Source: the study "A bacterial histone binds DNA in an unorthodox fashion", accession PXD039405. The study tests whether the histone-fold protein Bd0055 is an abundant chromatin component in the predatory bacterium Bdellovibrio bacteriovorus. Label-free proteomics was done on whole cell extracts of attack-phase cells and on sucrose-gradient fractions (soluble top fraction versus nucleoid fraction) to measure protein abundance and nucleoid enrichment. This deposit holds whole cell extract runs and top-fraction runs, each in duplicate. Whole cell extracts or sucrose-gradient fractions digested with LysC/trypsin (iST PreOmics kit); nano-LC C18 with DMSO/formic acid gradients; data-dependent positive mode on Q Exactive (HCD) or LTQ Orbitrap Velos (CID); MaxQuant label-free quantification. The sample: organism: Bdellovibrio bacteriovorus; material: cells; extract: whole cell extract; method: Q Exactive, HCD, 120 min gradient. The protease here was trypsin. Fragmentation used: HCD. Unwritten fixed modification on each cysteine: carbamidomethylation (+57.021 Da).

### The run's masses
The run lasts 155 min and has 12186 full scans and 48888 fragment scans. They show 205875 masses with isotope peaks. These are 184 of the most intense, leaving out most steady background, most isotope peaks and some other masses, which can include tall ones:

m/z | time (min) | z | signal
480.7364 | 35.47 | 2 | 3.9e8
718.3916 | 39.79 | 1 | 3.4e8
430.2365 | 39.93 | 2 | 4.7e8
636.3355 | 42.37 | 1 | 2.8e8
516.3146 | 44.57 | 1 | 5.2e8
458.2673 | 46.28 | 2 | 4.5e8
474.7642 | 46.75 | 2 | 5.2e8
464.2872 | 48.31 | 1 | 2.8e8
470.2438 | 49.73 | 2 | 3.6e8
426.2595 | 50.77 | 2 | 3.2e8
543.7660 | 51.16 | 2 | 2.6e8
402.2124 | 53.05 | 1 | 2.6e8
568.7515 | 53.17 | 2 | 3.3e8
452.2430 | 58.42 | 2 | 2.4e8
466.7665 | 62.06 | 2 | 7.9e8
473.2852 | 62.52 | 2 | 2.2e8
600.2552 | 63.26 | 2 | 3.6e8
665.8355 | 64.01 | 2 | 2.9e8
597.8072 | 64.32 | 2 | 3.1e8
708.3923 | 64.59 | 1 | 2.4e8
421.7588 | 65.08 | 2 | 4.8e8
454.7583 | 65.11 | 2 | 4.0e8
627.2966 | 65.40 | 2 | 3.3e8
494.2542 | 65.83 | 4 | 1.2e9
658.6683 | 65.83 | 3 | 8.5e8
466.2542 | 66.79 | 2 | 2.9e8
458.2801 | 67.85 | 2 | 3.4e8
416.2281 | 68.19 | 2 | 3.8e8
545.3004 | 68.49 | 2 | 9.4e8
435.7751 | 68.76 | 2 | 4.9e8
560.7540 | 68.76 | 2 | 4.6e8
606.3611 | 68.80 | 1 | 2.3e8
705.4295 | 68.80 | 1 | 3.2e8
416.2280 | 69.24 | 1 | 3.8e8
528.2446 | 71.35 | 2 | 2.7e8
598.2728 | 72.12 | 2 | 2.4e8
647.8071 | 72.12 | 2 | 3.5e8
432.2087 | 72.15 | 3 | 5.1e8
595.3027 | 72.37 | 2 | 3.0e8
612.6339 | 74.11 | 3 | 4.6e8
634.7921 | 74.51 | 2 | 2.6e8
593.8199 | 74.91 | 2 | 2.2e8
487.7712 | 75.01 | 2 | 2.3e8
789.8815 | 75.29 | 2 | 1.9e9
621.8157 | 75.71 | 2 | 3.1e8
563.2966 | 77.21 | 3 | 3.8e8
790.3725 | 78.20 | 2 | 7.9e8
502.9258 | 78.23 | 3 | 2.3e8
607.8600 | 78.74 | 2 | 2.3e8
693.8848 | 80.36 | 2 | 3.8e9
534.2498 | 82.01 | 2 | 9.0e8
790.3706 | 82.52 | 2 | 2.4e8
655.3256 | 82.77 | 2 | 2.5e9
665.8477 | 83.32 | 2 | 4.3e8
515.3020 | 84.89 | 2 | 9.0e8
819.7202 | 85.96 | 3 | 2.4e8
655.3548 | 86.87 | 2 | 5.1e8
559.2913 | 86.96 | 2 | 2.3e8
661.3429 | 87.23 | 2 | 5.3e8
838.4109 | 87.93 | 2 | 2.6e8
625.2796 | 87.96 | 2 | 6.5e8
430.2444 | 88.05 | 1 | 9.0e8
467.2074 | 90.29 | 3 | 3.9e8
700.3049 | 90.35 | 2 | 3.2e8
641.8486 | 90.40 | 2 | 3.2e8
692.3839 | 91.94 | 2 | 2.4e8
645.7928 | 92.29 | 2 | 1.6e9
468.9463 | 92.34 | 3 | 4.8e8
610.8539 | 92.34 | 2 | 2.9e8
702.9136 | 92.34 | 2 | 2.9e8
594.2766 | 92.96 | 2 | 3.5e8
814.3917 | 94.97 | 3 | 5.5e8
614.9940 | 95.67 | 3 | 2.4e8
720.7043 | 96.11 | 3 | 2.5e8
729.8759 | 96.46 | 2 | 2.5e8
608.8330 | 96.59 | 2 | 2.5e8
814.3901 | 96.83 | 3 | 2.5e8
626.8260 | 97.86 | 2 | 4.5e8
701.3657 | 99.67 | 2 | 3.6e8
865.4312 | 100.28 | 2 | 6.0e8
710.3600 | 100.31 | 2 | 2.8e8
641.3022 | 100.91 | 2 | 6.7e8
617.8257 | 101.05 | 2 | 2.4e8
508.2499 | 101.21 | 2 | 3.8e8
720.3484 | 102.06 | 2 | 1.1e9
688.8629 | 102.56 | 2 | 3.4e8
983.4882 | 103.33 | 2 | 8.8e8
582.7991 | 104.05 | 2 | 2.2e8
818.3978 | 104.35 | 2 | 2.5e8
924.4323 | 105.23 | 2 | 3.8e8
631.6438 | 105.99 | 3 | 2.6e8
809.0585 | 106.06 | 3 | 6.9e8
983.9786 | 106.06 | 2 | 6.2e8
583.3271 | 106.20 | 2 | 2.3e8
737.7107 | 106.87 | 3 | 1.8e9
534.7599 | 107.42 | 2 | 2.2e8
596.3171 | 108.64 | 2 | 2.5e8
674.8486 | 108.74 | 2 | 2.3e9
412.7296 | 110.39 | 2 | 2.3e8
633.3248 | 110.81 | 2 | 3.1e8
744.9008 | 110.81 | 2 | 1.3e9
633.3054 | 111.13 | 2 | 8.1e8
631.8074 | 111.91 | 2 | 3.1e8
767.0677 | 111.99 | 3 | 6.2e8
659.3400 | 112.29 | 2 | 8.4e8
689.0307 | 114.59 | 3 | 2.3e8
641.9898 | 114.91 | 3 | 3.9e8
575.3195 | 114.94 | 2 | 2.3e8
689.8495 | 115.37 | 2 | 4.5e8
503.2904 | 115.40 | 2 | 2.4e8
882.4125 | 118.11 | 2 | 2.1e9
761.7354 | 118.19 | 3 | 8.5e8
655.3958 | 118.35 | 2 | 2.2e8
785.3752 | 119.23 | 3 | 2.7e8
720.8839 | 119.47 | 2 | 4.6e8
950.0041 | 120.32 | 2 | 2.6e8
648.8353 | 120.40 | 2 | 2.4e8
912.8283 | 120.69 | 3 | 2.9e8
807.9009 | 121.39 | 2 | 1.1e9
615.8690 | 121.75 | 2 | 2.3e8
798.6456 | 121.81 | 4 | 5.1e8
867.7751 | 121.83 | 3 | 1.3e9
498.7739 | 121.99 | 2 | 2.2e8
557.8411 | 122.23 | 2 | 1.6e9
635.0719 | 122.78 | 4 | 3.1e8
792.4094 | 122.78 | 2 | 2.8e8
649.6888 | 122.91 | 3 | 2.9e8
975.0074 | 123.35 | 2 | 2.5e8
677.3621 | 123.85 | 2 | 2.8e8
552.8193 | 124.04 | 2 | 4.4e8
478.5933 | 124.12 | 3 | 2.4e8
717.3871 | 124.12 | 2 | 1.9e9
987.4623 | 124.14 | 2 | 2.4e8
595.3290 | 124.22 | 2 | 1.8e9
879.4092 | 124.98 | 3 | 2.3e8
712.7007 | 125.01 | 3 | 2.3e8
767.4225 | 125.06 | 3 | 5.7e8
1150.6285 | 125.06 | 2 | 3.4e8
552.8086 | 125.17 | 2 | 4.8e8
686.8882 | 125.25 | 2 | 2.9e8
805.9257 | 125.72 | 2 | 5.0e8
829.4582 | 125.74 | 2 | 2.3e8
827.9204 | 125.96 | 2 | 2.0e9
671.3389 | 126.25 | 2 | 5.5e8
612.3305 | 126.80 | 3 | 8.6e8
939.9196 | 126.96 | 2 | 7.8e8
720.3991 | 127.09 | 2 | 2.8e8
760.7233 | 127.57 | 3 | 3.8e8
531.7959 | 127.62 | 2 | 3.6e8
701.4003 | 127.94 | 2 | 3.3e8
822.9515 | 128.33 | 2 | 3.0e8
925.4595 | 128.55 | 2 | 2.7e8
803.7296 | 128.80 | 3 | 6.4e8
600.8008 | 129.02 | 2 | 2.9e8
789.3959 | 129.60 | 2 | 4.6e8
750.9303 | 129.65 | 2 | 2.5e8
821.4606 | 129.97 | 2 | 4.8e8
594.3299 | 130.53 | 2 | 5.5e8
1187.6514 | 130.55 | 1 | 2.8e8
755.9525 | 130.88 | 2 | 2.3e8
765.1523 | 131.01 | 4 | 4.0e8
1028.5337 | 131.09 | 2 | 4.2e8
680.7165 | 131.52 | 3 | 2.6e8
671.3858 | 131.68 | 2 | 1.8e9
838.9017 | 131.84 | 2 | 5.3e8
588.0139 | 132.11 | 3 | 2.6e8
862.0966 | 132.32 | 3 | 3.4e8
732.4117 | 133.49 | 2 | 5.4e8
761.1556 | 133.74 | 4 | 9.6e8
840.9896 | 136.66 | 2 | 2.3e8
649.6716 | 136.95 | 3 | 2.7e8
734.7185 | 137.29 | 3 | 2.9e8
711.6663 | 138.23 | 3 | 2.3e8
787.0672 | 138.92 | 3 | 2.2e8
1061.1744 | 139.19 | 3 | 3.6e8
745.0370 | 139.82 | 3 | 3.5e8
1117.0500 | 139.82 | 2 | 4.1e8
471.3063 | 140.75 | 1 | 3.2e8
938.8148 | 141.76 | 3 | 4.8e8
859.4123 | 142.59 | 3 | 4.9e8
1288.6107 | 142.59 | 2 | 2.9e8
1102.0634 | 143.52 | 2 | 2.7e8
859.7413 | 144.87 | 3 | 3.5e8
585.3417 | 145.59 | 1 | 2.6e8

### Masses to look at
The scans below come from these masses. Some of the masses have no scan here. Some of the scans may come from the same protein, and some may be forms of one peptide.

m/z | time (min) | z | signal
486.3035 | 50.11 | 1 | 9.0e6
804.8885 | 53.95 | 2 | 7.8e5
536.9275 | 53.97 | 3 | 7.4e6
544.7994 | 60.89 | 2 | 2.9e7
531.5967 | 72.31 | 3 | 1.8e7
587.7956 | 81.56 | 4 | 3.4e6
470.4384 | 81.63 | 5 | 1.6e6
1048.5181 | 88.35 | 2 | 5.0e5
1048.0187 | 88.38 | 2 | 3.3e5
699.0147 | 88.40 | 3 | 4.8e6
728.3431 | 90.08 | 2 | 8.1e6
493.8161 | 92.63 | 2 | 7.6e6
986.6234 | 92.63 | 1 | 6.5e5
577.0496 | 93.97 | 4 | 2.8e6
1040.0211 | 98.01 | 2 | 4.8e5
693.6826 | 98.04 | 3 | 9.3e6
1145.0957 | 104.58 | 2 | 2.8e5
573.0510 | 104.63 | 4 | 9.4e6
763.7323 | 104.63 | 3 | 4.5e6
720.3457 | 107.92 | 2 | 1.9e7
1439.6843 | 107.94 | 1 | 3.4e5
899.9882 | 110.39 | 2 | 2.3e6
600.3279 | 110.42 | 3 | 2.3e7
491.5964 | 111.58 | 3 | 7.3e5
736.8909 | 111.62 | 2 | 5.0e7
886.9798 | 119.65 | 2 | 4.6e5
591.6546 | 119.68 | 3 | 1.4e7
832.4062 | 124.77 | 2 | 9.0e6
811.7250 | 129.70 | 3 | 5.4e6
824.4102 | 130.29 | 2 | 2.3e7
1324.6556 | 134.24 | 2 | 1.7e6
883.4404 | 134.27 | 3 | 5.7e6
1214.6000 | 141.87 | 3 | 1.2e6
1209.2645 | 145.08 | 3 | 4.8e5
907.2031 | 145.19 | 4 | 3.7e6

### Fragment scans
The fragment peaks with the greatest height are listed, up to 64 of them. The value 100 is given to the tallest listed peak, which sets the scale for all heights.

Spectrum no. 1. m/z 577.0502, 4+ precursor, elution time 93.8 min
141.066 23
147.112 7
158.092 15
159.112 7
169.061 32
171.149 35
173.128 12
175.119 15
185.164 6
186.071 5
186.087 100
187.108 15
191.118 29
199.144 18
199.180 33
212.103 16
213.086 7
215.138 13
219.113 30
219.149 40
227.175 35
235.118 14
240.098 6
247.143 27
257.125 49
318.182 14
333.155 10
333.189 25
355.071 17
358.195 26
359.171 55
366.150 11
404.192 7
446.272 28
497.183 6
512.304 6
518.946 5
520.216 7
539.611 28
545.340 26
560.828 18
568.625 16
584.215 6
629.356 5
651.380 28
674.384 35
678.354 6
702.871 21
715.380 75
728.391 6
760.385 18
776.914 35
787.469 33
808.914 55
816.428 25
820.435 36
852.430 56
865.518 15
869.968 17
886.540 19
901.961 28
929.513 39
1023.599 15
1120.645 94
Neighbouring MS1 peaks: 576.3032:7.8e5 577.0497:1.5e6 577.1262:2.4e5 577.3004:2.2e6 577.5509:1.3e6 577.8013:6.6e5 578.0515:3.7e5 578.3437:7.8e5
Interpreted peaks: {"175.119": "y1", "333.189": "y3", "446.272": "y4", "545.340": "y5", "674.384": "y6", "787.469": "y7", "886.540": "y8", "1023.599": "y9", "512.304": "y9^2", "1120.645": "y10", "560.828": "y10^2", "629.356": "y11^2", "702.871": "y12^2", "760.385": "y13^2", "808.914": "y14^2", "539.611": "y14^3", "852.430": "y15^2", "568.625": "y15^3", "901.961": "y16^2", "186.087": "b2", "257.125": "b3", "404.192": "b4", "728.391": "y13-CH4SO^2", "776.914": "y14-CH4SO^2", "820.435": "y15-CH4SO^2", "869.968": "y16-CH4SO^2", "169.061": "b2-NH3", "240.098": "b3-NH3", "158.092": "a2", "159.112": "internal VS-CO", "171.149": "internal VV-CO", "187.108": "internal VS", "191.118": "internal AF-CO", "199.144": "internal VV", "213.086": "internal PD", "219.113": "internal AF", "219.149": "internal FV-CO", "235.118": "internal HP", "247.143": "internal FV", "318.182": "internal AFV", "333.155": "internal NAF", "497.183": "internal PDM(ox)H"}
Best match: ANAFVVSPDM(ox)HPHVIEVIGTR 0.99
From: Glycine dehydrogenase (decarboxylating) (gcvP, Q6MPZ6)

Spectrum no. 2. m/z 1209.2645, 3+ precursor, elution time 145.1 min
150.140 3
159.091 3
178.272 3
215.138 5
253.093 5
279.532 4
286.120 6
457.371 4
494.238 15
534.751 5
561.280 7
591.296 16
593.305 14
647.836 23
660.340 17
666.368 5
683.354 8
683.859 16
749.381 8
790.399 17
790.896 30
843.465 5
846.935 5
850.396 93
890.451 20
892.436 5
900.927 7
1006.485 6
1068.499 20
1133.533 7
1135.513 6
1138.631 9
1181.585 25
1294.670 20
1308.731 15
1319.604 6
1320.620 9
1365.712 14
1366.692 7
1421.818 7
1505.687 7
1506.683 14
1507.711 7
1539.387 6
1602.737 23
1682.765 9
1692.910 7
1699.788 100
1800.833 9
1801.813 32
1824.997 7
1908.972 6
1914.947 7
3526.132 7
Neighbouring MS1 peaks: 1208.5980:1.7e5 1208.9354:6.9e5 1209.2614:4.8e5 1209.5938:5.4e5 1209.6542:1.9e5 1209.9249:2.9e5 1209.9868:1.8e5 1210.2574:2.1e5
Interpreted peaks: {"561.280": "y5", "660.340": "y6", "890.451": "y8", "1133.533": "y11", "1319.604": "y12", "1505.687": "y14", "1602.737": "y15", "1699.788": "y16", "850.396": "y16^2", "1800.833": "y17", "900.927": "y17^2", "253.093": "b2", "494.238": "b5", "593.305": "b6", "1068.499": "b11", "534.751": "b11^2", "1181.585": "b12", "591.296": "b12^2", "1294.670": "b13", "647.836": "b13^2", "1365.712": "b14", "683.354": "b14^2", "1682.765": "y16-NH3", "790.399": "b16-H2O^2", "846.935": "b17-H2O^2", "215.138": "internal TL", "159.091": "imm. W", "683.859": "b14^2 M+1", "790.896": "b16-H2O^2 M+1", "1506.683": "y14 M+1"}
Best match: DHGALVTASTDLLAMTLLTPPGEWGADMVVGNSQR with an M+2 precursor 0.90
From: Glycine dehydrogenase (decarboxylating) (gcvP, Q6MPZ6)

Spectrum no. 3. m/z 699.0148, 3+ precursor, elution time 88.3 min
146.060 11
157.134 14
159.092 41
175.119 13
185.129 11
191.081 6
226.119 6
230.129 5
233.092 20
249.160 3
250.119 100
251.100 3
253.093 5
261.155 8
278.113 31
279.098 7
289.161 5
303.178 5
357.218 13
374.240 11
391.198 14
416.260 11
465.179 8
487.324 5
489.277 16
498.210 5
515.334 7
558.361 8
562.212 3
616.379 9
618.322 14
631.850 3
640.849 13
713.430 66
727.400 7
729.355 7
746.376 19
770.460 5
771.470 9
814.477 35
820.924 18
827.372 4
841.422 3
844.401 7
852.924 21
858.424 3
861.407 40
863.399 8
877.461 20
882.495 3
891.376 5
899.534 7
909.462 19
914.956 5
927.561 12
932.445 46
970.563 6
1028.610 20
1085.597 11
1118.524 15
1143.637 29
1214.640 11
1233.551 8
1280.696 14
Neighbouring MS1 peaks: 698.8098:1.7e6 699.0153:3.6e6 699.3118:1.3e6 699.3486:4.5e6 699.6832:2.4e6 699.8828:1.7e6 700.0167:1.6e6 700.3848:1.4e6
Interpreted peaks: {"175.119": "y1", "303.178": "y2", "416.260": "y3", "515.334": "y4", "616.379": "y5", "713.430": "y6", "357.218": "y6^2", "814.477": "y7", "927.561": "y8", "1028.610": "y9", "1143.637": "y10", "1280.696": "y11", "640.849": "y11^2", "852.924": "y15^2", "909.462": "y16^2", "278.113": "b2", "391.198": "b3", "631.850": "y11-H2O^2", "820.924": "y15-CH4SO^2", "844.401": "y15-NH3^2", "877.461": "y16-CH4SO^2", "250.119": "a2", "253.093": "internal HD"}
Best match: NYIGM(ox)GYHDTITPTVIQR 0.99
From: Glycine dehydrogenase (decarboxylating) (gcvP, Q6MPZ6)

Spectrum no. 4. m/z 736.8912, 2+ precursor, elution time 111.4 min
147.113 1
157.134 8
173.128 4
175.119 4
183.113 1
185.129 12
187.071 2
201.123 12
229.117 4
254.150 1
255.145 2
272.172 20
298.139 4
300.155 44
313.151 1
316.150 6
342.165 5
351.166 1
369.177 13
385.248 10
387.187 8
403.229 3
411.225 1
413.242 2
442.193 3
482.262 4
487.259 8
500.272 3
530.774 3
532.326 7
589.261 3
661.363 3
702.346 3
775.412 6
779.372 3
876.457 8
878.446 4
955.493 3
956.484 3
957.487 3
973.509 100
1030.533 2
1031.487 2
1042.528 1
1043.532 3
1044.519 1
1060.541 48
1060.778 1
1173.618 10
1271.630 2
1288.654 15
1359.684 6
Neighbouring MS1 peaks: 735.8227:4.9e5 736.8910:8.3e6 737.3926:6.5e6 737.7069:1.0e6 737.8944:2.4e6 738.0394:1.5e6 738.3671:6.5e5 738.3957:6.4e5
Interpreted peaks: {"175.119": "y1", "272.172": "y2", "532.326": "y4", "661.363": "y5", "775.412": "y6", "876.457": "y7", "973.509": "y8", "487.259": "y8^2", "1060.541": "y9", "530.774": "y9^2", "1173.618": "y10", "1288.654": "y11", "1359.684": "y12", "185.129": "b2", "300.155": "b3", "413.242": "b4", "500.272": "b5", "255.145": "y2-NH3", "955.493": "y8-H2O", "956.484": "y8-NH3", "1042.528": "y9-H2O", "1271.630": "y11-NH3", "482.262": "b5-H2O", "157.134": "a2", "173.128": "internal LS-CO", "183.113": "internal LS-H2O", "187.071": "internal AD", "201.123": "internal LS", "229.117": "internal DL", "298.139": "internal DLS-H2O", "313.151": "internal PTN", "316.150": "internal DLS", "387.187": "internal ADLS", "442.193": "internal PTNE", "589.261": "internal PTNEF", "702.346": "internal PTNEFI", "957.487": "y8-NH3 M+1"}
Best match: IADLSPTNEFIPR 0.99
From: Glycine dehydrogenase (decarboxylating) (gcvP, Q6MPZ6)

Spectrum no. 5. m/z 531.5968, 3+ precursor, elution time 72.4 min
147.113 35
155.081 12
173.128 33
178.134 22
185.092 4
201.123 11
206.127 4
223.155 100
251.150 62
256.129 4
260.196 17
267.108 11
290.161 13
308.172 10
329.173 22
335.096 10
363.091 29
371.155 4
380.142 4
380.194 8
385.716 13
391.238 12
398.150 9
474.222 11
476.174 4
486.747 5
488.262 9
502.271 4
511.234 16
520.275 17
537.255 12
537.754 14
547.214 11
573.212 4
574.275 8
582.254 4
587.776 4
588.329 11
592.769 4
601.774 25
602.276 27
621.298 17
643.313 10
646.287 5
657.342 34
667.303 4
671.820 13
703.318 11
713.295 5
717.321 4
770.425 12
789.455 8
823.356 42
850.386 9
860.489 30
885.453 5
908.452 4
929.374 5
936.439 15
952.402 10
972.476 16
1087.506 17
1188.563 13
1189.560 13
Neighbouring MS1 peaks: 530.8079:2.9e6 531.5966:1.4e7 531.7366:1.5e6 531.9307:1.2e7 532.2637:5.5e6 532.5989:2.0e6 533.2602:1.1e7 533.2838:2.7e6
Interpreted peaks: {"147.113": "y1", "260.196": "y2", "391.238": "y3", "520.275": "y4", "657.342": "y5", "329.173": "y5^2", "770.425": "y6", "385.716": "y6^2", "885.453": "y7", "972.476": "y8", "486.747": "y8^2", "1087.506": "y9", "1188.563": "y10", "643.313": "y11^2", "671.820": "y12^2", "251.150": "b2", "308.172": "b3", "621.298": "b6", "823.356": "b8", "936.439": "b9", "537.255": "b10^2", "601.774": "b11^2", "667.303": "b12^2", "502.271": "y4-H2O", "290.161": "b3-H2O", "488.262": "b5-H2O", "592.769": "b11-H2O^2", "223.155": "a2", "908.452": "a9", "155.081": "internal GP", "256.129": "internal GPT", "267.108": "internal HE", "371.155": "internal GPTD", "380.142": "internal HEM-H2O", "380.194": "internal IHE", "398.150": "internal HEM", "511.234": "internal IHEM", "537.754": "b10^2 M+1", "602.276": "b11^2 M+1", "1189.560": "y10 M+1"}
Best match: HIGPTDSDIHEMLK 0.99
From: Glycine dehydrogenase (decarboxylating) (gcvP, Q6MPZ6)

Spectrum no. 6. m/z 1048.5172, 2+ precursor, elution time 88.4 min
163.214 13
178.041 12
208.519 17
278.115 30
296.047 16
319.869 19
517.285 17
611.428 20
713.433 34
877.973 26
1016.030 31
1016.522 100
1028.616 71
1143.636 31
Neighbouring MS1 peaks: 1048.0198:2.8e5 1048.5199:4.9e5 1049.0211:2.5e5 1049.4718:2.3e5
Interpreted peaks: {"713.433": "y6", "1028.616": "y9", "1143.636": "y10", "278.115": "b2"}
Best match: NYIGM(ox)GYHDTITPTVIQR with an M+1 precursor 0.60
From: Glycine dehydrogenase (decarboxylating) (gcvP, Q6MPZ6), if the peptide is right

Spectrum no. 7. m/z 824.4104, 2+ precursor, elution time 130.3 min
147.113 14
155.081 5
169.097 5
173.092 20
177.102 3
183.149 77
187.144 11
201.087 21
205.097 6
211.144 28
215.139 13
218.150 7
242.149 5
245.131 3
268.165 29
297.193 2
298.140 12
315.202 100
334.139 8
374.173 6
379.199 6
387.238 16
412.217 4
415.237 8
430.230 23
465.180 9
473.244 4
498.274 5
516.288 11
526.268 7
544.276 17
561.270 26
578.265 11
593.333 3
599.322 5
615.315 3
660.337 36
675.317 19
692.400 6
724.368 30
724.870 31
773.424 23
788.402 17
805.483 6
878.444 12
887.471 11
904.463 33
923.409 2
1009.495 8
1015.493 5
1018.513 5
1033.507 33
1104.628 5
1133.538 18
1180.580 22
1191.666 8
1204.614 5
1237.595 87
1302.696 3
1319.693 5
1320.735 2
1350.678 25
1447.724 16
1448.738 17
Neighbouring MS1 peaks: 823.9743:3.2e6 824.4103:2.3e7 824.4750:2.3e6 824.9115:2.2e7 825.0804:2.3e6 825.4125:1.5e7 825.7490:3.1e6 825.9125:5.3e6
Interpreted peaks: {"147.113": "y1", "218.150": "y2", "315.202": "y3", "430.230": "y4", "561.270": "y5", "660.337": "y6", "773.424": "y7", "904.463": "y8", "1033.507": "y9", "1180.580": "y10", "1237.595": "y11", "1350.678": "y12", "1447.724": "y13", "724.368": "y13^2", "201.087": "b2", "298.140": "b3", "615.315": "b6", "297.193": "y3-H2O", "412.217": "y4-H2O", "1015.493": "y9-H2O", "173.092": "a2", "169.097": "internal PA", "177.102": "internal GF-CO", "183.149": "internal PL-CO", "205.097": "internal GF", "211.144": "internal PL", "245.131": "internal MI", "268.165": "internal PLG", "334.139": "internal GFE", "374.173": "internal EMI", "465.180": "internal GFEM", "473.244": "internal EMIV", "544.276": "internal PLGFE", "675.317": "internal PLGFEM", "724.870": "y13^2 M+1", "1448.738": "y13 M+1"}
Best match: AEPLGFEMIVMDPAK 0.99
From: Glycine dehydrogenase (decarboxylating) (gcvP, Q6MPZ6)

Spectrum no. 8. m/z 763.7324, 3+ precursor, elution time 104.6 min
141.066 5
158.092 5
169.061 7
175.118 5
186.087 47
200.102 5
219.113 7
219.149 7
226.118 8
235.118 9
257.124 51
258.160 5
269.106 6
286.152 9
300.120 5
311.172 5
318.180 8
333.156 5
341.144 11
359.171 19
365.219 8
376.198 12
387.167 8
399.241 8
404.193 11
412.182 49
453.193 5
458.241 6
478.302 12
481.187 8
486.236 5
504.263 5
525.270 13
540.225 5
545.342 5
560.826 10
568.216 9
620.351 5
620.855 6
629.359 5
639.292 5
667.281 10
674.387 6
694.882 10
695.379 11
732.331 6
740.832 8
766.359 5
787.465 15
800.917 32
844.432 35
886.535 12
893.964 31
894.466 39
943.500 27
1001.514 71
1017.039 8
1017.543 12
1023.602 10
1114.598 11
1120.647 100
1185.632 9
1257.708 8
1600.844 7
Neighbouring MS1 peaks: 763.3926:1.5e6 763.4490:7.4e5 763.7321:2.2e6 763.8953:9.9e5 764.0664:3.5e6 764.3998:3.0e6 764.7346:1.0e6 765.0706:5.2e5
Against scan 1, the neutral mass is about 16.00 Da lighter. Shared peaks include that scan's y5, y6, y7, y8, y9, y10, y10^2 and y11^2. Moved by the same mass, divided by the ion's charge: that scan's y12^2 to 694.882, y14^2 to 800.917, y15^2 to 844.432, y16^2 to 893.964.
Interpreted peaks: {"175.118": "y1", "545.342": "y5", "674.387": "y6", "787.465": "y7", "886.535": "y8", "1023.602": "y9", "1120.647": "y10", "560.826": "y10^2", "1257.708": "y11", "629.359": "y11^2", "694.882": "y12^2", "1600.844": "y14", "800.917": "y14^2", "844.432": "y15^2", "893.964": "y16^2", "943.500": "y17^2", "1017.039": "y18^2", "186.087": "b2", "257.124": "b3", "404.193": "b4", "258.160": "y2-H2O", "620.351": "y11-H2O^2", "169.061": "b2-NH3", "387.167": "b4-NH3", "486.236": "b5-NH3", "158.092": "a2", "376.198": "a4", "219.113": "internal AF", "235.118": "internal HP", "269.106": "internal MH", "300.120": "internal SPD", "318.180": "internal AFV", "333.156": "internal NAF", "481.187": "internal PDMH", "620.855": "y11-H2O^2 M+1", "695.379": "y12^2 M+1", "894.466": "y16^2 M+1", "1017.543": "y18^2 M+1"}
Best match: ANAFVVSPDMHPHVIEVIGTR 0.99
From: Glycine dehydrogenase (decarboxylating) (gcvP, Q6MPZ6)
Another precursor seems to contribute: DPQAIPEVELETGK/2 at m/z 763.39, with b3 341.144, b4 412.182, b5 525.270, y9 1001.514, y10 1114.598, y11 1185.632

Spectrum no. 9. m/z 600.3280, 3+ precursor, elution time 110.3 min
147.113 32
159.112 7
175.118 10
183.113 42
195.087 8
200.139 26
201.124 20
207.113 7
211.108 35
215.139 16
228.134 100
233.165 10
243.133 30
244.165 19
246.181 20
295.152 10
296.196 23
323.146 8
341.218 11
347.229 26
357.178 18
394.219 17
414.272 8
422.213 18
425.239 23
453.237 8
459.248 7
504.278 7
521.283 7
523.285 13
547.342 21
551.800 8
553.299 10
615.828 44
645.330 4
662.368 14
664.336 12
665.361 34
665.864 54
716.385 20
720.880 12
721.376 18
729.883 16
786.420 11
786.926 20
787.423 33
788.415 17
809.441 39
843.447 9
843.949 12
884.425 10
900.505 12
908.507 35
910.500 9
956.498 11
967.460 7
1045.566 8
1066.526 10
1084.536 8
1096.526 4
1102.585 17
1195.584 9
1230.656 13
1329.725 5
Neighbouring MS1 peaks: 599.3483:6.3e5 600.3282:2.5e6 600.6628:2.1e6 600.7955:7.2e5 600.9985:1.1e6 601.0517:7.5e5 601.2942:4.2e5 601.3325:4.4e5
Interpreted peaks: {"147.113": "y1", "246.181": "y2", "347.229": "y3", "547.342": "y5", "662.368": "y6", "809.441": "y7", "908.507": "y8", "1045.566": "y9", "523.285": "y9^2", "1102.585": "y10", "551.800": "y10^2", "1230.656": "y12", "615.828": "y12^2", "1329.725": "y13", "665.361": "y13^2", "729.883": "y14^2", "786.420": "y15^2", "843.447": "y16^2", "228.134": "b2", "341.218": "b3", "215.139": "y4-NH3^2", "720.880": "y14-H2O^2", "721.376": "y14-NH3^2", "211.108": "b2-NH3", "453.237": "b4-NH3", "200.139": "a2", "183.113": "internal TV-H2O", "195.087": "internal GH", "201.124": "internal TV", "243.133": "internal LE", "323.146": "internal GAGH", "357.178": "internal NLE", "665.864": "y13^2 M+1", "786.926": "y15^2 M+1", "787.423": "y15^2 M+2", "843.949": "y16^2 M+1"}
Best match: LNLEVGAGHVFDTVTVK 0.99
From: Glycine dehydrogenase (decarboxylating) (gcvP, Q6MPZ6)

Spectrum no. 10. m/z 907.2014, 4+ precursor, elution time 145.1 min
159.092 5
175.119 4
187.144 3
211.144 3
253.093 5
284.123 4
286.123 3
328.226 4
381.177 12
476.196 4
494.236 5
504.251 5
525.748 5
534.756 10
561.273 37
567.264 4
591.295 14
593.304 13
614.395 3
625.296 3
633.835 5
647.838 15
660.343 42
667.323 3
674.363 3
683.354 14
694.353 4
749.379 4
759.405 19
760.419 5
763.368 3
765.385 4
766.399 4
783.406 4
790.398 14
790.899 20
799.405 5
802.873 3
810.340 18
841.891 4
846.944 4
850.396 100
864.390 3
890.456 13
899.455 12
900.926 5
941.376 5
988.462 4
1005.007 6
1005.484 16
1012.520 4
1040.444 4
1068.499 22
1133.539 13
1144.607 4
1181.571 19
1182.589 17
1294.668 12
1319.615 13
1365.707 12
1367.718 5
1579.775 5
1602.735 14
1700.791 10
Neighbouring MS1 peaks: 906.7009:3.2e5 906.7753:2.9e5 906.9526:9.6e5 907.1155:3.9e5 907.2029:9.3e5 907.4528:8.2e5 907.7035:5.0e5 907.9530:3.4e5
Interpreted peaks: {"175.119": "y1", "504.251": "y4", "561.273": "y5", "660.343": "y6", "759.405": "y7", "890.456": "y8", "1005.484": "y9", "1133.539": "y11", "567.264": "y11^2", "1319.615": "y12", "1602.735": "y15", "850.396": "y16^2", "900.926": "y17^2", "253.093": "b2", "494.236": "b5", "593.304": "b6", "694.353": "b7", "765.385": "b8", "1068.499": "b11", "534.756": "b11^2", "1181.571": "b12", "591.295": "b12^2", "1294.668": "b13", "647.838": "b13^2", "1365.707": "b14", "683.354": "b14^2", "799.405": "b16^2", "988.462": "y9-NH3", "841.891": "y16-NH3^2", "1005.007": "y19-H2O^2", "525.748": "b11-H2O^2", "1579.775": "b16-H2O", "790.398": "b16-H2O^2", "846.944": "b17-H2O^2", "284.123": "internal PGE", "328.226": "internal TLL", "381.177": "internal PPGE", "159.092": "imm. W", "790.899": "b16-H2O^2 M+1"}
Best match: DHGALVTASTDLLAMTLLTPPGEWGADMVVGNSQR with an M+2 precursor 0.99
From: Glycine dehydrogenase (decarboxylating) (gcvP, Q6MPZ6)

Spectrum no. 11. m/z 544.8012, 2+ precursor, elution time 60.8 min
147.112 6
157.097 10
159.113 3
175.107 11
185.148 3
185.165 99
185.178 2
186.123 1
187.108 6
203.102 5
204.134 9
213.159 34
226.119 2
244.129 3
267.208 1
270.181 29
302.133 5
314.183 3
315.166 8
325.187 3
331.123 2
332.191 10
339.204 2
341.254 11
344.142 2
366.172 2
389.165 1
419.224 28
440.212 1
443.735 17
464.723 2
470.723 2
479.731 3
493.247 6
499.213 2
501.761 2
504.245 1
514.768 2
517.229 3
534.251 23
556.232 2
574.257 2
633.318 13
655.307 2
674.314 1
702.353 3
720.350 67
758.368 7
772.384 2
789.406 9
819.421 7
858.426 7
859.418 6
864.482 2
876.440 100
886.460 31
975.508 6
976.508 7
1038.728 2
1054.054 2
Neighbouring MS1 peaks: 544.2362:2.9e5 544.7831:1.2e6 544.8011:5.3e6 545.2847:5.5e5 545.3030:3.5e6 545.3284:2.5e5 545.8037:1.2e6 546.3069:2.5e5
Interpreted peaks: {"147.112": "y1", "204.134": "y2", "332.191": "y3", "419.224": "y4", "534.251": "y5", "633.318": "y6", "720.350": "y7", "819.421": "y8", "876.440": "y9", "975.508": "y10", "213.159": "b2", "270.181": "b3", "186.123": "y2-H2O", "187.108": "y2-NH3", "314.183": "y3-H2O", "315.166": "y3-NH3", "517.229": "y5-NH3", "858.426": "y9-H2O", "859.418": "y9-NH3", "185.165": "a2", "157.097": "internal VG", "226.119": "internal GVS-H2O", "244.129": "internal GVS", "302.133": "internal SVD", "331.123": "internal DSQ", "389.165": "internal SVDS", "976.508": "y10 M+1"}
Best match: LVGVSVDSQGK 0.99
From: Glycine dehydrogenase (decarboxylating) (gcvP, Q6MPZ6)

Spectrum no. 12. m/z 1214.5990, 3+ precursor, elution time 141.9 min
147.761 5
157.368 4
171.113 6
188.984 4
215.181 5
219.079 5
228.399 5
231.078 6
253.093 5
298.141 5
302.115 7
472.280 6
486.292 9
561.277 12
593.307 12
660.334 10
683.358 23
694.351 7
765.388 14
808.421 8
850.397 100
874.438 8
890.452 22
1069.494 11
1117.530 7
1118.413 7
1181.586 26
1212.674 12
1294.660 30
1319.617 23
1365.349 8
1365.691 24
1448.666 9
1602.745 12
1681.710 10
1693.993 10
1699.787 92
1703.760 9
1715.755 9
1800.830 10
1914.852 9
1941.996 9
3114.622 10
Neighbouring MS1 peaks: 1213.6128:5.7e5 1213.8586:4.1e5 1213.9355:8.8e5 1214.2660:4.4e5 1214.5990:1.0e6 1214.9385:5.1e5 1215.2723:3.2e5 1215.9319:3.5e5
Interpreted peaks: {"561.277": "y5", "660.334": "y6", "890.452": "y8", "1319.617": "y12", "1448.666": "y13", "1602.745": "y15", "1699.787": "y16", "850.397": "y16^2", "1800.830": "y17", "253.093": "b2", "593.307": "b6", "694.351": "b7", "765.388": "b8", "1181.586": "b12", "1294.660": "b13", "1365.691": "b14", "683.358": "b14^2", "219.079": "internal AM(ox)"}
Best match: DHGALVTASTDLLAM(ox)TLLTPPGEWGADMVVGNSQR with an M+2 precursor 0.90
From: Glycine dehydrogenase (decarboxylating) (gcvP, Q6MPZ6)

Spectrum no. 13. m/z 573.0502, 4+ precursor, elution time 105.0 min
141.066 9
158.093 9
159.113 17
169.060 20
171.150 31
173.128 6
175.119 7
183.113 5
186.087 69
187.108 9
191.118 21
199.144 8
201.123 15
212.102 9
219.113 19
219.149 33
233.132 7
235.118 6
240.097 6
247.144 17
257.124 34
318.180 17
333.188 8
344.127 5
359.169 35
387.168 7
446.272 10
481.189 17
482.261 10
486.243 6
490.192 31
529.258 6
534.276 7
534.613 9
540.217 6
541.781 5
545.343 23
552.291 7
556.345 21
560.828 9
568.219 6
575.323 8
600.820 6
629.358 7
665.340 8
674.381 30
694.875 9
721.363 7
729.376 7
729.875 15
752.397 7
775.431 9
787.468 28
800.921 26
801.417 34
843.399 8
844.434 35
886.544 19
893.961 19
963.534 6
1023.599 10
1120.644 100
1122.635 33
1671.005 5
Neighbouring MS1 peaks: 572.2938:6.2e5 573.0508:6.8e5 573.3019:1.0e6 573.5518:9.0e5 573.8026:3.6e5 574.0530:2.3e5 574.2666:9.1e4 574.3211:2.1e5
The same neutral mass as scan 8, in a different charge state and at about the same time. The peaks in common include scan 8's y9, y10, y10^2, y11^2, y12^2, y14^2, y15^2 and y16^2.
Interpreted peaks: {"175.119": "y1", "333.188": "y3", "446.272": "y4", "545.343": "y5", "674.381": "y6", "787.468": "y7", "886.544": "y8", "1023.599": "y9", "1120.644": "y10", "560.828": "y10^2", "629.358": "y11^2", "694.875": "y12^2", "752.397": "y13^2", "800.921": "y14^2", "534.276": "y14^3", "844.434": "y15^2", "893.961": "y16^2", "186.087": "b2", "257.124": "b3", "169.060": "b2-NH3", "240.097": "b3-NH3", "387.168": "b4-NH3", "486.243": "b5-NH3", "158.093": "a2", "159.113": "internal VS-CO", "171.150": "internal VV-CO", "187.108": "internal VS", "191.118": "internal AF-CO", "199.144": "internal VV", "219.113": "internal AF", "219.149": "internal FV-CO", "235.118": "internal HP", "247.144": "internal FV", "318.180": "internal AFV", "344.127": "internal PDM", "481.189": "internal PDMH", "534.613": "y14^3 M+1", "801.417": "y14^2 M+1"}
Best match: ANAFVVSPDMHPHVIEVIGTR 0.99
From: Glycine dehydrogenase (decarboxylating) (gcvP, Q6MPZ6)

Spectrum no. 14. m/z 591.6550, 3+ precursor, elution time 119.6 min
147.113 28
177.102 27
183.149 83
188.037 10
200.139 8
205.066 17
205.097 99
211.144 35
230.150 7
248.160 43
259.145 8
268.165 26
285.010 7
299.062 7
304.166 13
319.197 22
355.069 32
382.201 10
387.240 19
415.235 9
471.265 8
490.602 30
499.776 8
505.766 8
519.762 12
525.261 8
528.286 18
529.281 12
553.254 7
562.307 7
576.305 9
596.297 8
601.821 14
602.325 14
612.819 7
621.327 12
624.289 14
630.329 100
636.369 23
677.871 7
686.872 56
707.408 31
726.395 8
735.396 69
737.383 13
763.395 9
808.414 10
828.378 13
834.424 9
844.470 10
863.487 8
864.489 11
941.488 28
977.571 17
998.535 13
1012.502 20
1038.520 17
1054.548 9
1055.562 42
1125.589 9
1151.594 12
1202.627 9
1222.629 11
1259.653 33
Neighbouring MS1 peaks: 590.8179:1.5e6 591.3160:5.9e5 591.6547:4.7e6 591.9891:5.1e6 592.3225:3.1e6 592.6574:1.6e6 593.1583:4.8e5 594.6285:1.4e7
Interpreted peaks: {"147.113": "y1", "248.160": "y2", "319.197": "y3", "636.369": "y6", "707.408": "y7", "844.470": "y8", "471.265": "y9^2", "998.535": "y10", "499.776": "y10^2", "1055.562": "y11", "528.286": "y11^2", "1202.627": "y12", "601.821": "y12^2", "1259.653": "y13", "630.329": "y13^2", "686.872": "y14^2", "735.396": "y15^2", "490.602": "y15^3", "205.097": "b2", "304.166": "b3", "763.395": "b16^2", "230.150": "y2-H2O", "621.327": "y13-H2O^2", "677.871": "y14-H2O^2", "726.395": "y15-H2O^2", "177.102": "a2", "183.149": "internal PL-CO", "211.144": "internal PL", "268.165": "internal PLG", "415.235": "internal PLGF", "602.325": "y12^2 M+1"}
Best match: FGVPLGFGGPHAGFLATK 0.99
From: Glycine dehydrogenase (decarboxylating) (gcvP, Q6MPZ6)

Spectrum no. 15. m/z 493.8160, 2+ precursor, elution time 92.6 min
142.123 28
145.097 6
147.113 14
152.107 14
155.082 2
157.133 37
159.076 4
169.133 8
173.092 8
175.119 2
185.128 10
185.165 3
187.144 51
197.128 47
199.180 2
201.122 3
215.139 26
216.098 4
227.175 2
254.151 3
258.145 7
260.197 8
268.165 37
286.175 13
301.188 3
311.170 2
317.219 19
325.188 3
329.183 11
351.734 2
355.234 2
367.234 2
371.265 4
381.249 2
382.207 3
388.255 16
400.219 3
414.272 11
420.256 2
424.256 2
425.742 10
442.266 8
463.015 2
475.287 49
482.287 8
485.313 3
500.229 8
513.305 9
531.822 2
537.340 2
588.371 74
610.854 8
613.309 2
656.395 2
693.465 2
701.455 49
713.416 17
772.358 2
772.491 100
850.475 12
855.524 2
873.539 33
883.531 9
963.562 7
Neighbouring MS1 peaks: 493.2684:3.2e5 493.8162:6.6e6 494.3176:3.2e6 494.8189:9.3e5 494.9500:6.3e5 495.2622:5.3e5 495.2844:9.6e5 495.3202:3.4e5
Interpreted peaks: {"147.113": "y1", "260.197": "y2", "317.219": "y3", "388.255": "y4", "475.287": "y5", "588.371": "y6", "701.455": "y7", "772.491": "y8", "873.539": "y9", "215.139": "b2", "286.175": "b3", "855.524": "y9-H2O", "197.128": "b2-H2O", "268.165": "b3-H2O", "381.249": "b4-H2O", "187.144": "a2", "145.097": "internal TA-CO", "155.082": "internal TA-H2O", "157.133": "internal AI-CO", "159.076": "internal SA", "173.092": "internal TA", "185.128": "internal AI", "199.180": "internal IL-CO", "201.122": "internal LS", "216.098": "internal SAG", "227.175": "internal IL", "329.183": "internal LSAG"}
Best match: LTAILSAGLK 0.99
From: Glycine dehydrogenase (decarboxylating) (gcvP, Q6MPZ6)

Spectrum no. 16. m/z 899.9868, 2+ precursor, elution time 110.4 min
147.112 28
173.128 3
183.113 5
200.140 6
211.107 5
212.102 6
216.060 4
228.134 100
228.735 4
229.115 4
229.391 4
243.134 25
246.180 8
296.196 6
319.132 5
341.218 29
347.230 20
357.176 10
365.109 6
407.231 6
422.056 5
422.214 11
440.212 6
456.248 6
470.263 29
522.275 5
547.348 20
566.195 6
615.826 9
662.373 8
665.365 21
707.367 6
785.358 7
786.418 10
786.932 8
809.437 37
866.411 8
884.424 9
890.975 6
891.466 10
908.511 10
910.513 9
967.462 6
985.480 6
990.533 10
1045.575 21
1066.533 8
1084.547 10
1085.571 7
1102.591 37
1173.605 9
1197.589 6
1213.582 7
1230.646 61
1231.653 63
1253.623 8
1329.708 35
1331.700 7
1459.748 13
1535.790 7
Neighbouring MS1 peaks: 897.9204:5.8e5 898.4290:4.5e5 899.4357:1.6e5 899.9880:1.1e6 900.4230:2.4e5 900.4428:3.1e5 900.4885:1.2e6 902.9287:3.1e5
The same neutral mass as scan 9, at another charge and at about the same time. Shared peaks include scan 9's y8, y9, y10, y12, y12^2, y13, y13^2 and y15^2.
Interpreted peaks: {"147.112": "y1", "246.180": "y2", "347.230": "y3", "547.348": "y5", "662.373": "y6", "809.437": "y7", "908.511": "y8", "1045.575": "y9", "1102.591": "y10", "1173.605": "y11", "1230.646": "y12", "615.826": "y12^2", "1329.708": "y13", "665.365": "y13^2", "786.418": "y15^2", "228.134": "b2", "341.218": "b3", "470.263": "b4", "891.466": "b9", "990.533": "b10", "1085.571": "y10-NH3", "211.107": "b2-NH3", "1535.790": "b15-H2O", "200.140": "a2", "890.975": "precursor-H2O^2", "243.134": "internal LE", "357.176": "internal NLE", "456.248": "internal NLEV", "1231.653": "y12 M+1"}
Best match: LNLEVGAGHVFDTVTVK 0.99
From: Glycine dehydrogenase (decarboxylating) (gcvP, Q6MPZ6)

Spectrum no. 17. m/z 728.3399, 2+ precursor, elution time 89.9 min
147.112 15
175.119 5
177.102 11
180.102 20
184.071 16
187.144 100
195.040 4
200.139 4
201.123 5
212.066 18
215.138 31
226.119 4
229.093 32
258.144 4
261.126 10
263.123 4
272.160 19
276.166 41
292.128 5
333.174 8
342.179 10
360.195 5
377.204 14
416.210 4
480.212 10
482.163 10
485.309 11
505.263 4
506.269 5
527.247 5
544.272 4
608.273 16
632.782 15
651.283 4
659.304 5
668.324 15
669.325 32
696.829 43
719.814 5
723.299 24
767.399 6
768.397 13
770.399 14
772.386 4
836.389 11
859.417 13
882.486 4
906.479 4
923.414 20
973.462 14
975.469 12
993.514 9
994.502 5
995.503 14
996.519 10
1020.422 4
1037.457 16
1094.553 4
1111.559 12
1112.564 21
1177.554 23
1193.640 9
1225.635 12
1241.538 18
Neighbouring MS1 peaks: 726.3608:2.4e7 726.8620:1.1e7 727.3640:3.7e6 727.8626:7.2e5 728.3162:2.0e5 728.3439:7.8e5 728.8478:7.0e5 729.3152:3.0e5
Interpreted peaks: {"147.112": "y1", "333.174": "y3", "480.212": "y4", "608.273": "y5", "723.299": "y6", "836.389": "y7", "923.414": "y8", "1037.457": "y9", "1241.538": "y11", "215.138": "b2", "272.160": "b3", "416.210": "y4-CH4SO", "544.272": "y5-CH4SO", "772.386": "y7-CH4SO", "859.417": "y8-CH4SO", "973.462": "y9-CH4SO", "1020.422": "y9-NH3", "1177.554": "y11-CH4SO", "187.144": "a2"}
Best match: TLGFNSLDQM(ox)ADK 0.99
From: Glycine dehydrogenase (decarboxylating) (gcvP, Q6MPZ6)

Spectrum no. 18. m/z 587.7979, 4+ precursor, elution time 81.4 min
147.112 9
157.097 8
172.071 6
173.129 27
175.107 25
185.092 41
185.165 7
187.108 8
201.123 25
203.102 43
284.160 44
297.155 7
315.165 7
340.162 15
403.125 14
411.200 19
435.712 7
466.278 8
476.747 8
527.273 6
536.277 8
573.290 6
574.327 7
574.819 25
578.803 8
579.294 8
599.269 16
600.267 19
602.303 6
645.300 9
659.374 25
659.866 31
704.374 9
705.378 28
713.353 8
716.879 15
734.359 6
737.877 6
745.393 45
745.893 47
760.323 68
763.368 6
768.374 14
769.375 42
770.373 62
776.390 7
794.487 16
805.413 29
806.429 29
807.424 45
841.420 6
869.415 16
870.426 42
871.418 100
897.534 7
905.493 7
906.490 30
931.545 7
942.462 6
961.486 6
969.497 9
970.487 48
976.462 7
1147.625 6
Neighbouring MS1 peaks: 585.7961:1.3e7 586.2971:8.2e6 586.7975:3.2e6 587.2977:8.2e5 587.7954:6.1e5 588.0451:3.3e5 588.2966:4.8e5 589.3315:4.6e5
Interpreted peaks: {"147.112": "y1", "794.487": "y7", "931.545": "y8", "466.278": "y8^2", "1147.625": "y10", "659.374": "y12^2", "716.879": "y13^2", "745.393": "y14^2", "969.497": "y18^2", "203.102": "b2", "340.162": "b3", "411.200": "b4", "645.300": "b6", "760.323": "b7", "976.462": "b19^2", "185.092": "b2-H2O", "175.107": "a2", "745.893": "y14^2 M+1"}
Best match: TTHAYADVGN(deam)GISEHGLLNHLK 0.95
From: Glycine dehydrogenase (decarboxylating) (gcvP, Q6MPZ6)

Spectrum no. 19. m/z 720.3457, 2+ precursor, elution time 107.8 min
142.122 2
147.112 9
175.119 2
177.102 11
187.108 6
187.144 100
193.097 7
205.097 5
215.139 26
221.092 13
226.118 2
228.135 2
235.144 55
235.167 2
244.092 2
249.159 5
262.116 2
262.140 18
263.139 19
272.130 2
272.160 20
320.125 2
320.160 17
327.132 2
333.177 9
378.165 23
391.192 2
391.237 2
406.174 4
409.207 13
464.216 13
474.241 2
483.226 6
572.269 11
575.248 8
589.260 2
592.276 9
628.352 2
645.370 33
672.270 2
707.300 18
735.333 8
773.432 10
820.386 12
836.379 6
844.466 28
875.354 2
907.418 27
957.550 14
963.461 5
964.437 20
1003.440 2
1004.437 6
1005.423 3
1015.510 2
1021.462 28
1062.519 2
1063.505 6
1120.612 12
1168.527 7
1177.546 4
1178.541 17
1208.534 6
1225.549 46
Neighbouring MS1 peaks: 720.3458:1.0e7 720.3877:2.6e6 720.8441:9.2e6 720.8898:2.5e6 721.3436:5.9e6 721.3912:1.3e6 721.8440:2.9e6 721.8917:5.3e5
Compared with scan 17, the neutral mass is about 15.99 Da lighter. Recurring here: that scan's b2, b3, y1 and y3. Moved by the same mass: that scan's y4 to 464.216, y5 to 592.276, y6 to 707.300, y7 to 820.386, y8 to 907.418.
Interpreted peaks: {"147.112": "y1", "262.140": "y2", "333.177": "y3", "464.216": "y4", "592.276": "y5", "707.300": "y6", "820.386": "y7", "907.418": "y8", "1021.462": "y9", "1168.527": "y10", "1225.549": "y11", "215.139": "b2", "272.160": "b3", "1178.541": "b11", "575.248": "y5-NH3", "1003.440": "y9-H2O", "1004.437": "y9-NH3", "1208.534": "y11-NH3", "187.144": "a2", "177.102": "internal GF-CO", "205.097": "internal GF", "244.092": "internal DQ", "262.116": "internal FN", "406.174": "internal GFNS"}
Best match: TLGFNSLDQMADK 0.99
From: Glycine dehydrogenase (decarboxylating) (gcvP, Q6MPZ6)
Another precursor seems to contribute: GYVYIAQPPLYR/2 at m/z 720.39, with y1 175.119, b2 221.092, b3 320.160, b4 483.226, y5 645.370, y6 773.432, y7 844.466, y8 957.550, y9 1120.612

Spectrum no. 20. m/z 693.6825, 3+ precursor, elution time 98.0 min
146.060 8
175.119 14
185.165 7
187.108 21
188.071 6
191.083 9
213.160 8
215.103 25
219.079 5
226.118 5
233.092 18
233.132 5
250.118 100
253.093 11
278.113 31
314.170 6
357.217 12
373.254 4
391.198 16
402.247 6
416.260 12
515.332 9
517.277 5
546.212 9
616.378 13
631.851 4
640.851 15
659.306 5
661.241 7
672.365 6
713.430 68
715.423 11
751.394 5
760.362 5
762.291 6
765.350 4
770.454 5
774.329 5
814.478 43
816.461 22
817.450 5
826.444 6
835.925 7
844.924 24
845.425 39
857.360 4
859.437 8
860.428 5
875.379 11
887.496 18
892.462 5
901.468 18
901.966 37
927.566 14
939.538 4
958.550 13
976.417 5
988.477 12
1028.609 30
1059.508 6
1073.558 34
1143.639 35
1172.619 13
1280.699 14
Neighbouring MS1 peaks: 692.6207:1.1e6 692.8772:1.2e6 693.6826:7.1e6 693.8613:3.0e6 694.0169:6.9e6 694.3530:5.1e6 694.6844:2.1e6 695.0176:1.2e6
Relative to scan 3, this peptide measures about 16.00 Da lighter. Recurring here: scan 3's y6, y6^2, y7, y8, y9, y10, y11 and y11^2. Moved by the same mass, divided by the ion's charge: that scan's y15^2 to 844.924, y16^2 to 901.468.
Interpreted peaks: {"175.119": "y1", "416.260": "y3", "515.332": "y4", "616.378": "y5", "713.430": "y6", "357.217": "y6^2", "814.478": "y7", "927.566": "y8", "1028.609": "y9", "1143.639": "y10", "1280.699": "y11", "640.851": "y11^2", "844.924": "y15^2", "901.468": "y16^2", "278.113": "b2", "391.198": "b3", "631.851": "y11-H2O^2", "835.925": "y15-H2O^2", "892.462": "y16-H2O^2", "250.118": "a2", "185.165": "internal VI-CO", "213.160": "internal VI", "253.093": "internal HD", "845.425": "y15^2 M+1", "901.966": "y16^2 M+1"}
Best match: NYIGMGYHDTITPTVIQR 0.99
From: Glycine dehydrogenase (decarboxylating) (gcvP, Q6MPZ6)
Another precursor seems to contribute: DVVDAATNEVVVR/2 at m/z 693.86, with b2 215.103, b3 314.170, y3 373.254, y7 816.461, y8 887.496, y10 1073.558

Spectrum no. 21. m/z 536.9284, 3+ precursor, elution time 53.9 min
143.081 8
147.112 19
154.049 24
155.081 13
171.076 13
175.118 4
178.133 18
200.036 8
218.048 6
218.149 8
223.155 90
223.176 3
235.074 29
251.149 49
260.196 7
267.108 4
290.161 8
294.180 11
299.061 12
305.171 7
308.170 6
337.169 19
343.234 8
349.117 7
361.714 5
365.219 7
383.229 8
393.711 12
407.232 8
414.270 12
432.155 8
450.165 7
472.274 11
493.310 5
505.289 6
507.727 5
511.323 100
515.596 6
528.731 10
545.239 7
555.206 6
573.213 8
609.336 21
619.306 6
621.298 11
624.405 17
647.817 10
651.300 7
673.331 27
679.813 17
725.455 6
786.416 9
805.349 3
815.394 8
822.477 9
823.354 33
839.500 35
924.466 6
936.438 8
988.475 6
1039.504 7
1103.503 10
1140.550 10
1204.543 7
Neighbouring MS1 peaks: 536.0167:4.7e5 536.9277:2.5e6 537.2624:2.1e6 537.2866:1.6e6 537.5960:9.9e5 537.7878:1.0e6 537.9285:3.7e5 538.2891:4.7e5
Compared with scan 5, this peptide measures about 15.99 Da heavier. The peaks in common include scan 5's b2, b3, b6, b8, b9, y1 and y2. Moved by the same mass, divided by the ion's charge: that scan's y3 to 407.232, y5 to 673.331, y5^2 to 337.169, y6 to 786.416, y6^2 to 393.711.
Interpreted peaks: {"147.112": "y1", "260.196": "y2", "407.232": "y3", "673.331": "y5", "337.169": "y5^2", "786.416": "y6", "393.711": "y6^2", "988.475": "y8", "1103.503": "y9", "1204.543": "y10", "651.300": "y11^2", "679.813": "y12^2", "251.149": "b2", "308.170": "b3", "621.298": "b6", "823.354": "b8", "936.438": "b9", "343.234": "y3-CH4SO", "472.274": "y4-CH4SO", "609.336": "y5-CH4SO", "305.171": "y5-CH4SO^2", "361.714": "y6-CH4SO^2", "1039.504": "y9-CH4SO", "1140.550": "y10-CH4SO", "619.306": "y11-CH4SO^2", "647.817": "y12-CH4SO^2", "290.161": "b3-H2O", "805.349": "b8-H2O", "223.155": "a2", "515.596": "precursor-CH4SO^3", "155.081": "internal GP", "267.108": "internal HE"}
Best match: HIGPTDSDIHEM(ox)LK 0.99
From: Glycine dehydrogenase (decarboxylating) (gcvP, Q6MPZ6)

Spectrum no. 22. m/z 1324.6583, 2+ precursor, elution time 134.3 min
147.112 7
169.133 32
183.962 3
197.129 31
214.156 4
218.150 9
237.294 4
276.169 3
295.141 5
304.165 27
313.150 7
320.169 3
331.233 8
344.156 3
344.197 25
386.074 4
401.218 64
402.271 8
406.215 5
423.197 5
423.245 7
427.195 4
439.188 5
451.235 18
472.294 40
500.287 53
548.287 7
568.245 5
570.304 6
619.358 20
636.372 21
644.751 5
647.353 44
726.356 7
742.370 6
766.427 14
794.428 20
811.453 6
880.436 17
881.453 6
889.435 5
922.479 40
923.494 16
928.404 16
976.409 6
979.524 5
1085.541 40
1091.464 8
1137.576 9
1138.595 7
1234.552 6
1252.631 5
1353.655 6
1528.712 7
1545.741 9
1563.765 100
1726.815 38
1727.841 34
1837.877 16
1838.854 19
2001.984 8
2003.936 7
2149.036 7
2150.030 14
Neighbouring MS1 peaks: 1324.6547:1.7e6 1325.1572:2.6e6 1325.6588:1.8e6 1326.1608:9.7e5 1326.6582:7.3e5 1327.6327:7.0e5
Interpreted peaks: {"147.112": "y1", "218.150": "y2", "331.233": "y3", "402.271": "y4", "636.372": "y6", "880.436": "y8", "979.524": "y9", "1137.576": "y11", "1563.765": "y15", "1726.815": "y16", "2001.984": "y18", "2149.036": "y19", "197.129": "b2", "344.197": "b3", "401.218": "b4", "500.287": "b5", "647.353": "b6", "794.428": "b7", "922.479": "b8", "1085.541": "b9", "1545.741": "y15-H2O", "1837.877": "y17-NH3", "169.133": "a2", "472.294": "a5", "619.358": "a6", "766.427": "a7", "295.141": "internal PNT-H2O", "304.165": "internal VFG", "313.150": "internal PNT", "427.195": "internal PNTN", "451.235": "internal FGVF", "2150.030": "y19 M+1"}
Best match: PVFGVFFQYPNTNGTVEDYAAIAK 0.99
From: Glycine dehydrogenase (decarboxylating) (gcvP, Q6MPZ6)

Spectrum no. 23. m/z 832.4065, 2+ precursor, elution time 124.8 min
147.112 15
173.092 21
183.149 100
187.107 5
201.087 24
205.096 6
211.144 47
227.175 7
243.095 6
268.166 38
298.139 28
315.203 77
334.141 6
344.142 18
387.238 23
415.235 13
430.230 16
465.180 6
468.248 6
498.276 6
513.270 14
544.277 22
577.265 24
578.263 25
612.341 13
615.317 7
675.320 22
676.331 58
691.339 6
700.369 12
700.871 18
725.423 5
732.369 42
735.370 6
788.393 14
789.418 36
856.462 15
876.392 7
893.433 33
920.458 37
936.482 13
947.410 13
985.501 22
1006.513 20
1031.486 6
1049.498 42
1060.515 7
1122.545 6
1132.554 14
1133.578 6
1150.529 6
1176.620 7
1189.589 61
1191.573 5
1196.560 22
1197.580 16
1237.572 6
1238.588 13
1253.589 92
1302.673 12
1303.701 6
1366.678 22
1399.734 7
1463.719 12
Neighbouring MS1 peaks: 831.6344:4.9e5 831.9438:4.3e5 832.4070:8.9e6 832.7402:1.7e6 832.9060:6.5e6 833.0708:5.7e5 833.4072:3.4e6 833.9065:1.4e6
Relative to scan 7, the neutral mass is about 15.99 Da heavier. Shared peaks include that scan's b2, b3, b6, y1, y3 and y4. Shifted by that mass: that scan's y5 to 577.265, y6 to 676.331, y7 to 789.418, y8 to 920.458, y9 to 1049.498.
Interpreted peaks: {"147.112": "y1", "315.203": "y3", "430.230": "y4", "577.265": "y5", "676.331": "y6", "789.418": "y7", "920.458": "y8", "1049.498": "y9", "1196.560": "y10", "1253.589": "y11", "1366.678": "y12", "1463.719": "y13", "732.369": "y13^2", "201.087": "b2", "298.139": "b3", "468.248": "b5", "615.317": "b6", "513.270": "y5-CH4SO", "725.423": "y7-CH4SO", "856.462": "y8-CH4SO", "985.501": "y9-CH4SO", "1031.486": "y9-H2O", "1189.589": "y11-CH4SO", "1302.673": "y12-CH4SO", "675.320": "y12-NH3^2", "1399.734": "y13-CH4SO", "700.369": "y13-CH4SO^2", "173.092": "a2", "183.149": "internal PL-CO", "205.096": "internal GF", "211.144": "internal PL", "268.166": "internal PLG", "334.141": "internal GFE", "415.235": "internal PLGF", "465.180": "internal GFEM", "544.277": "internal PLGFE", "700.871": "y13-CH4SO^2 M+1"}
Best match: AEPLGFEMIVM(ox)DPAK 0.99
From: Glycine dehydrogenase (decarboxylating) (gcvP, Q6MPZ6)

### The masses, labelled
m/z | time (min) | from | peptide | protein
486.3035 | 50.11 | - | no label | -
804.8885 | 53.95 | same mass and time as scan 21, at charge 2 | HIGPTDSDIHEM(ox)LK | gcvP
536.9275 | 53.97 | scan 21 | HIGPTDSDIHEM(ox)LK | gcvP
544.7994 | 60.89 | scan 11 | LVGVSVDSQGK | gcvP
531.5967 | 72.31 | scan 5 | HIGPTDSDIHEMLK | gcvP
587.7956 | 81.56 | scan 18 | TTHAYADVGN(deam)GISEHGLLNHLK | gcvP
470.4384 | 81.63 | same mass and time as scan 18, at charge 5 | TTHAYADVGN(deam)GISEHGLLNHLK | gcvP
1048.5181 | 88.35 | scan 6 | NYIGM(ox)GYHDTITPTVIQR with an M+1 precursor (uncertain) | gcvP, if the peptide is right
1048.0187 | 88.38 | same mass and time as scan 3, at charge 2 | NYIGM(ox)GYHDTITPTVIQR | gcvP
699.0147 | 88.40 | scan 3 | NYIGM(ox)GYHDTITPTVIQR | gcvP
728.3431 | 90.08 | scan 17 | TLGFNSLDQM(ox)ADK | gcvP
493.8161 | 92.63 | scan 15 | LTAILSAGLK | gcvP
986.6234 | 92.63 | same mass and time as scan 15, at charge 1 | LTAILSAGLK | gcvP
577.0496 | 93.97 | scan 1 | ANAFVVSPDM(ox)HPHVIEVIGTR | gcvP
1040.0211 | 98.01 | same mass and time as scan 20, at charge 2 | NYIGMGYHDTITPTVIQR | gcvP
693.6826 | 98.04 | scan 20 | NYIGMGYHDTITPTVIQR | gcvP
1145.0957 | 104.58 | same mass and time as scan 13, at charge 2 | ANAFVVSPDMHPHVIEVIGTR | gcvP
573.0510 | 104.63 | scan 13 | ANAFVVSPDMHPHVIEVIGTR | gcvP
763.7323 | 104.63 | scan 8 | ANAFVVSPDMHPHVIEVIGTR | gcvP
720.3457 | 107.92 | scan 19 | TLGFNSLDQMADK | gcvP
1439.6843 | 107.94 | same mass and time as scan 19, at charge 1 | TLGFNSLDQMADK | gcvP
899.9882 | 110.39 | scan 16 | LNLEVGAGHVFDTVTVK | gcvP
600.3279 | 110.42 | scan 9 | LNLEVGAGHVFDTVTVK | gcvP
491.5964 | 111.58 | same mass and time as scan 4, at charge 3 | IADLSPTNEFIPR | gcvP
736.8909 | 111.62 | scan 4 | IADLSPTNEFIPR | gcvP
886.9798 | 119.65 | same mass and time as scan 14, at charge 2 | FGVPLGFGGPHAGFLATK | gcvP
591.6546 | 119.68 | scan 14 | FGVPLGFGGPHAGFLATK | gcvP
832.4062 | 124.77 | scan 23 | AEPLGFEMIVM(ox)DPAK | gcvP
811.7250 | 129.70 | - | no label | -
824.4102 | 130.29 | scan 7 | AEPLGFEMIVMDPAK | gcvP
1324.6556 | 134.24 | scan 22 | PVFGVFFQYPNTNGTVEDYAAIAK | gcvP
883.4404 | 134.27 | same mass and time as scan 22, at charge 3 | PVFGVFFQYPNTNGTVEDYAAIAK | gcvP
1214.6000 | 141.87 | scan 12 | DHGALVTASTDLLAM(ox)TLLTPPGEWGADMVVGNSQR with an M+2 precursor | gcvP
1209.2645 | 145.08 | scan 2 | DHGALVTASTDLLAMTLLTPPGEWGADMVVGNSQR with an M+2 precursor | gcvP
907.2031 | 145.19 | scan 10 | DHGALVTASTDLLAMTLLTPPGEWGADMVVGNSQR with an M+2 precursor | gcvP

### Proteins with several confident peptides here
- Scans 1, 2, 3, 4, 5, 7, 8, 9, 10, 11, 12, 13, 14, 15, 16, 17, 18, 19, 20, 21, 22 and 23: 13 peptides of Glycine dehydrogenase (decarboxylating) (gcvP, Q6MPZ6). These scans cover residues 3-42, 50-71, 82-99, 168-203, 209-232, 236-288, 299-309, 365-374 and 376-392 of its 958 residues. Scan 6 may belong here too.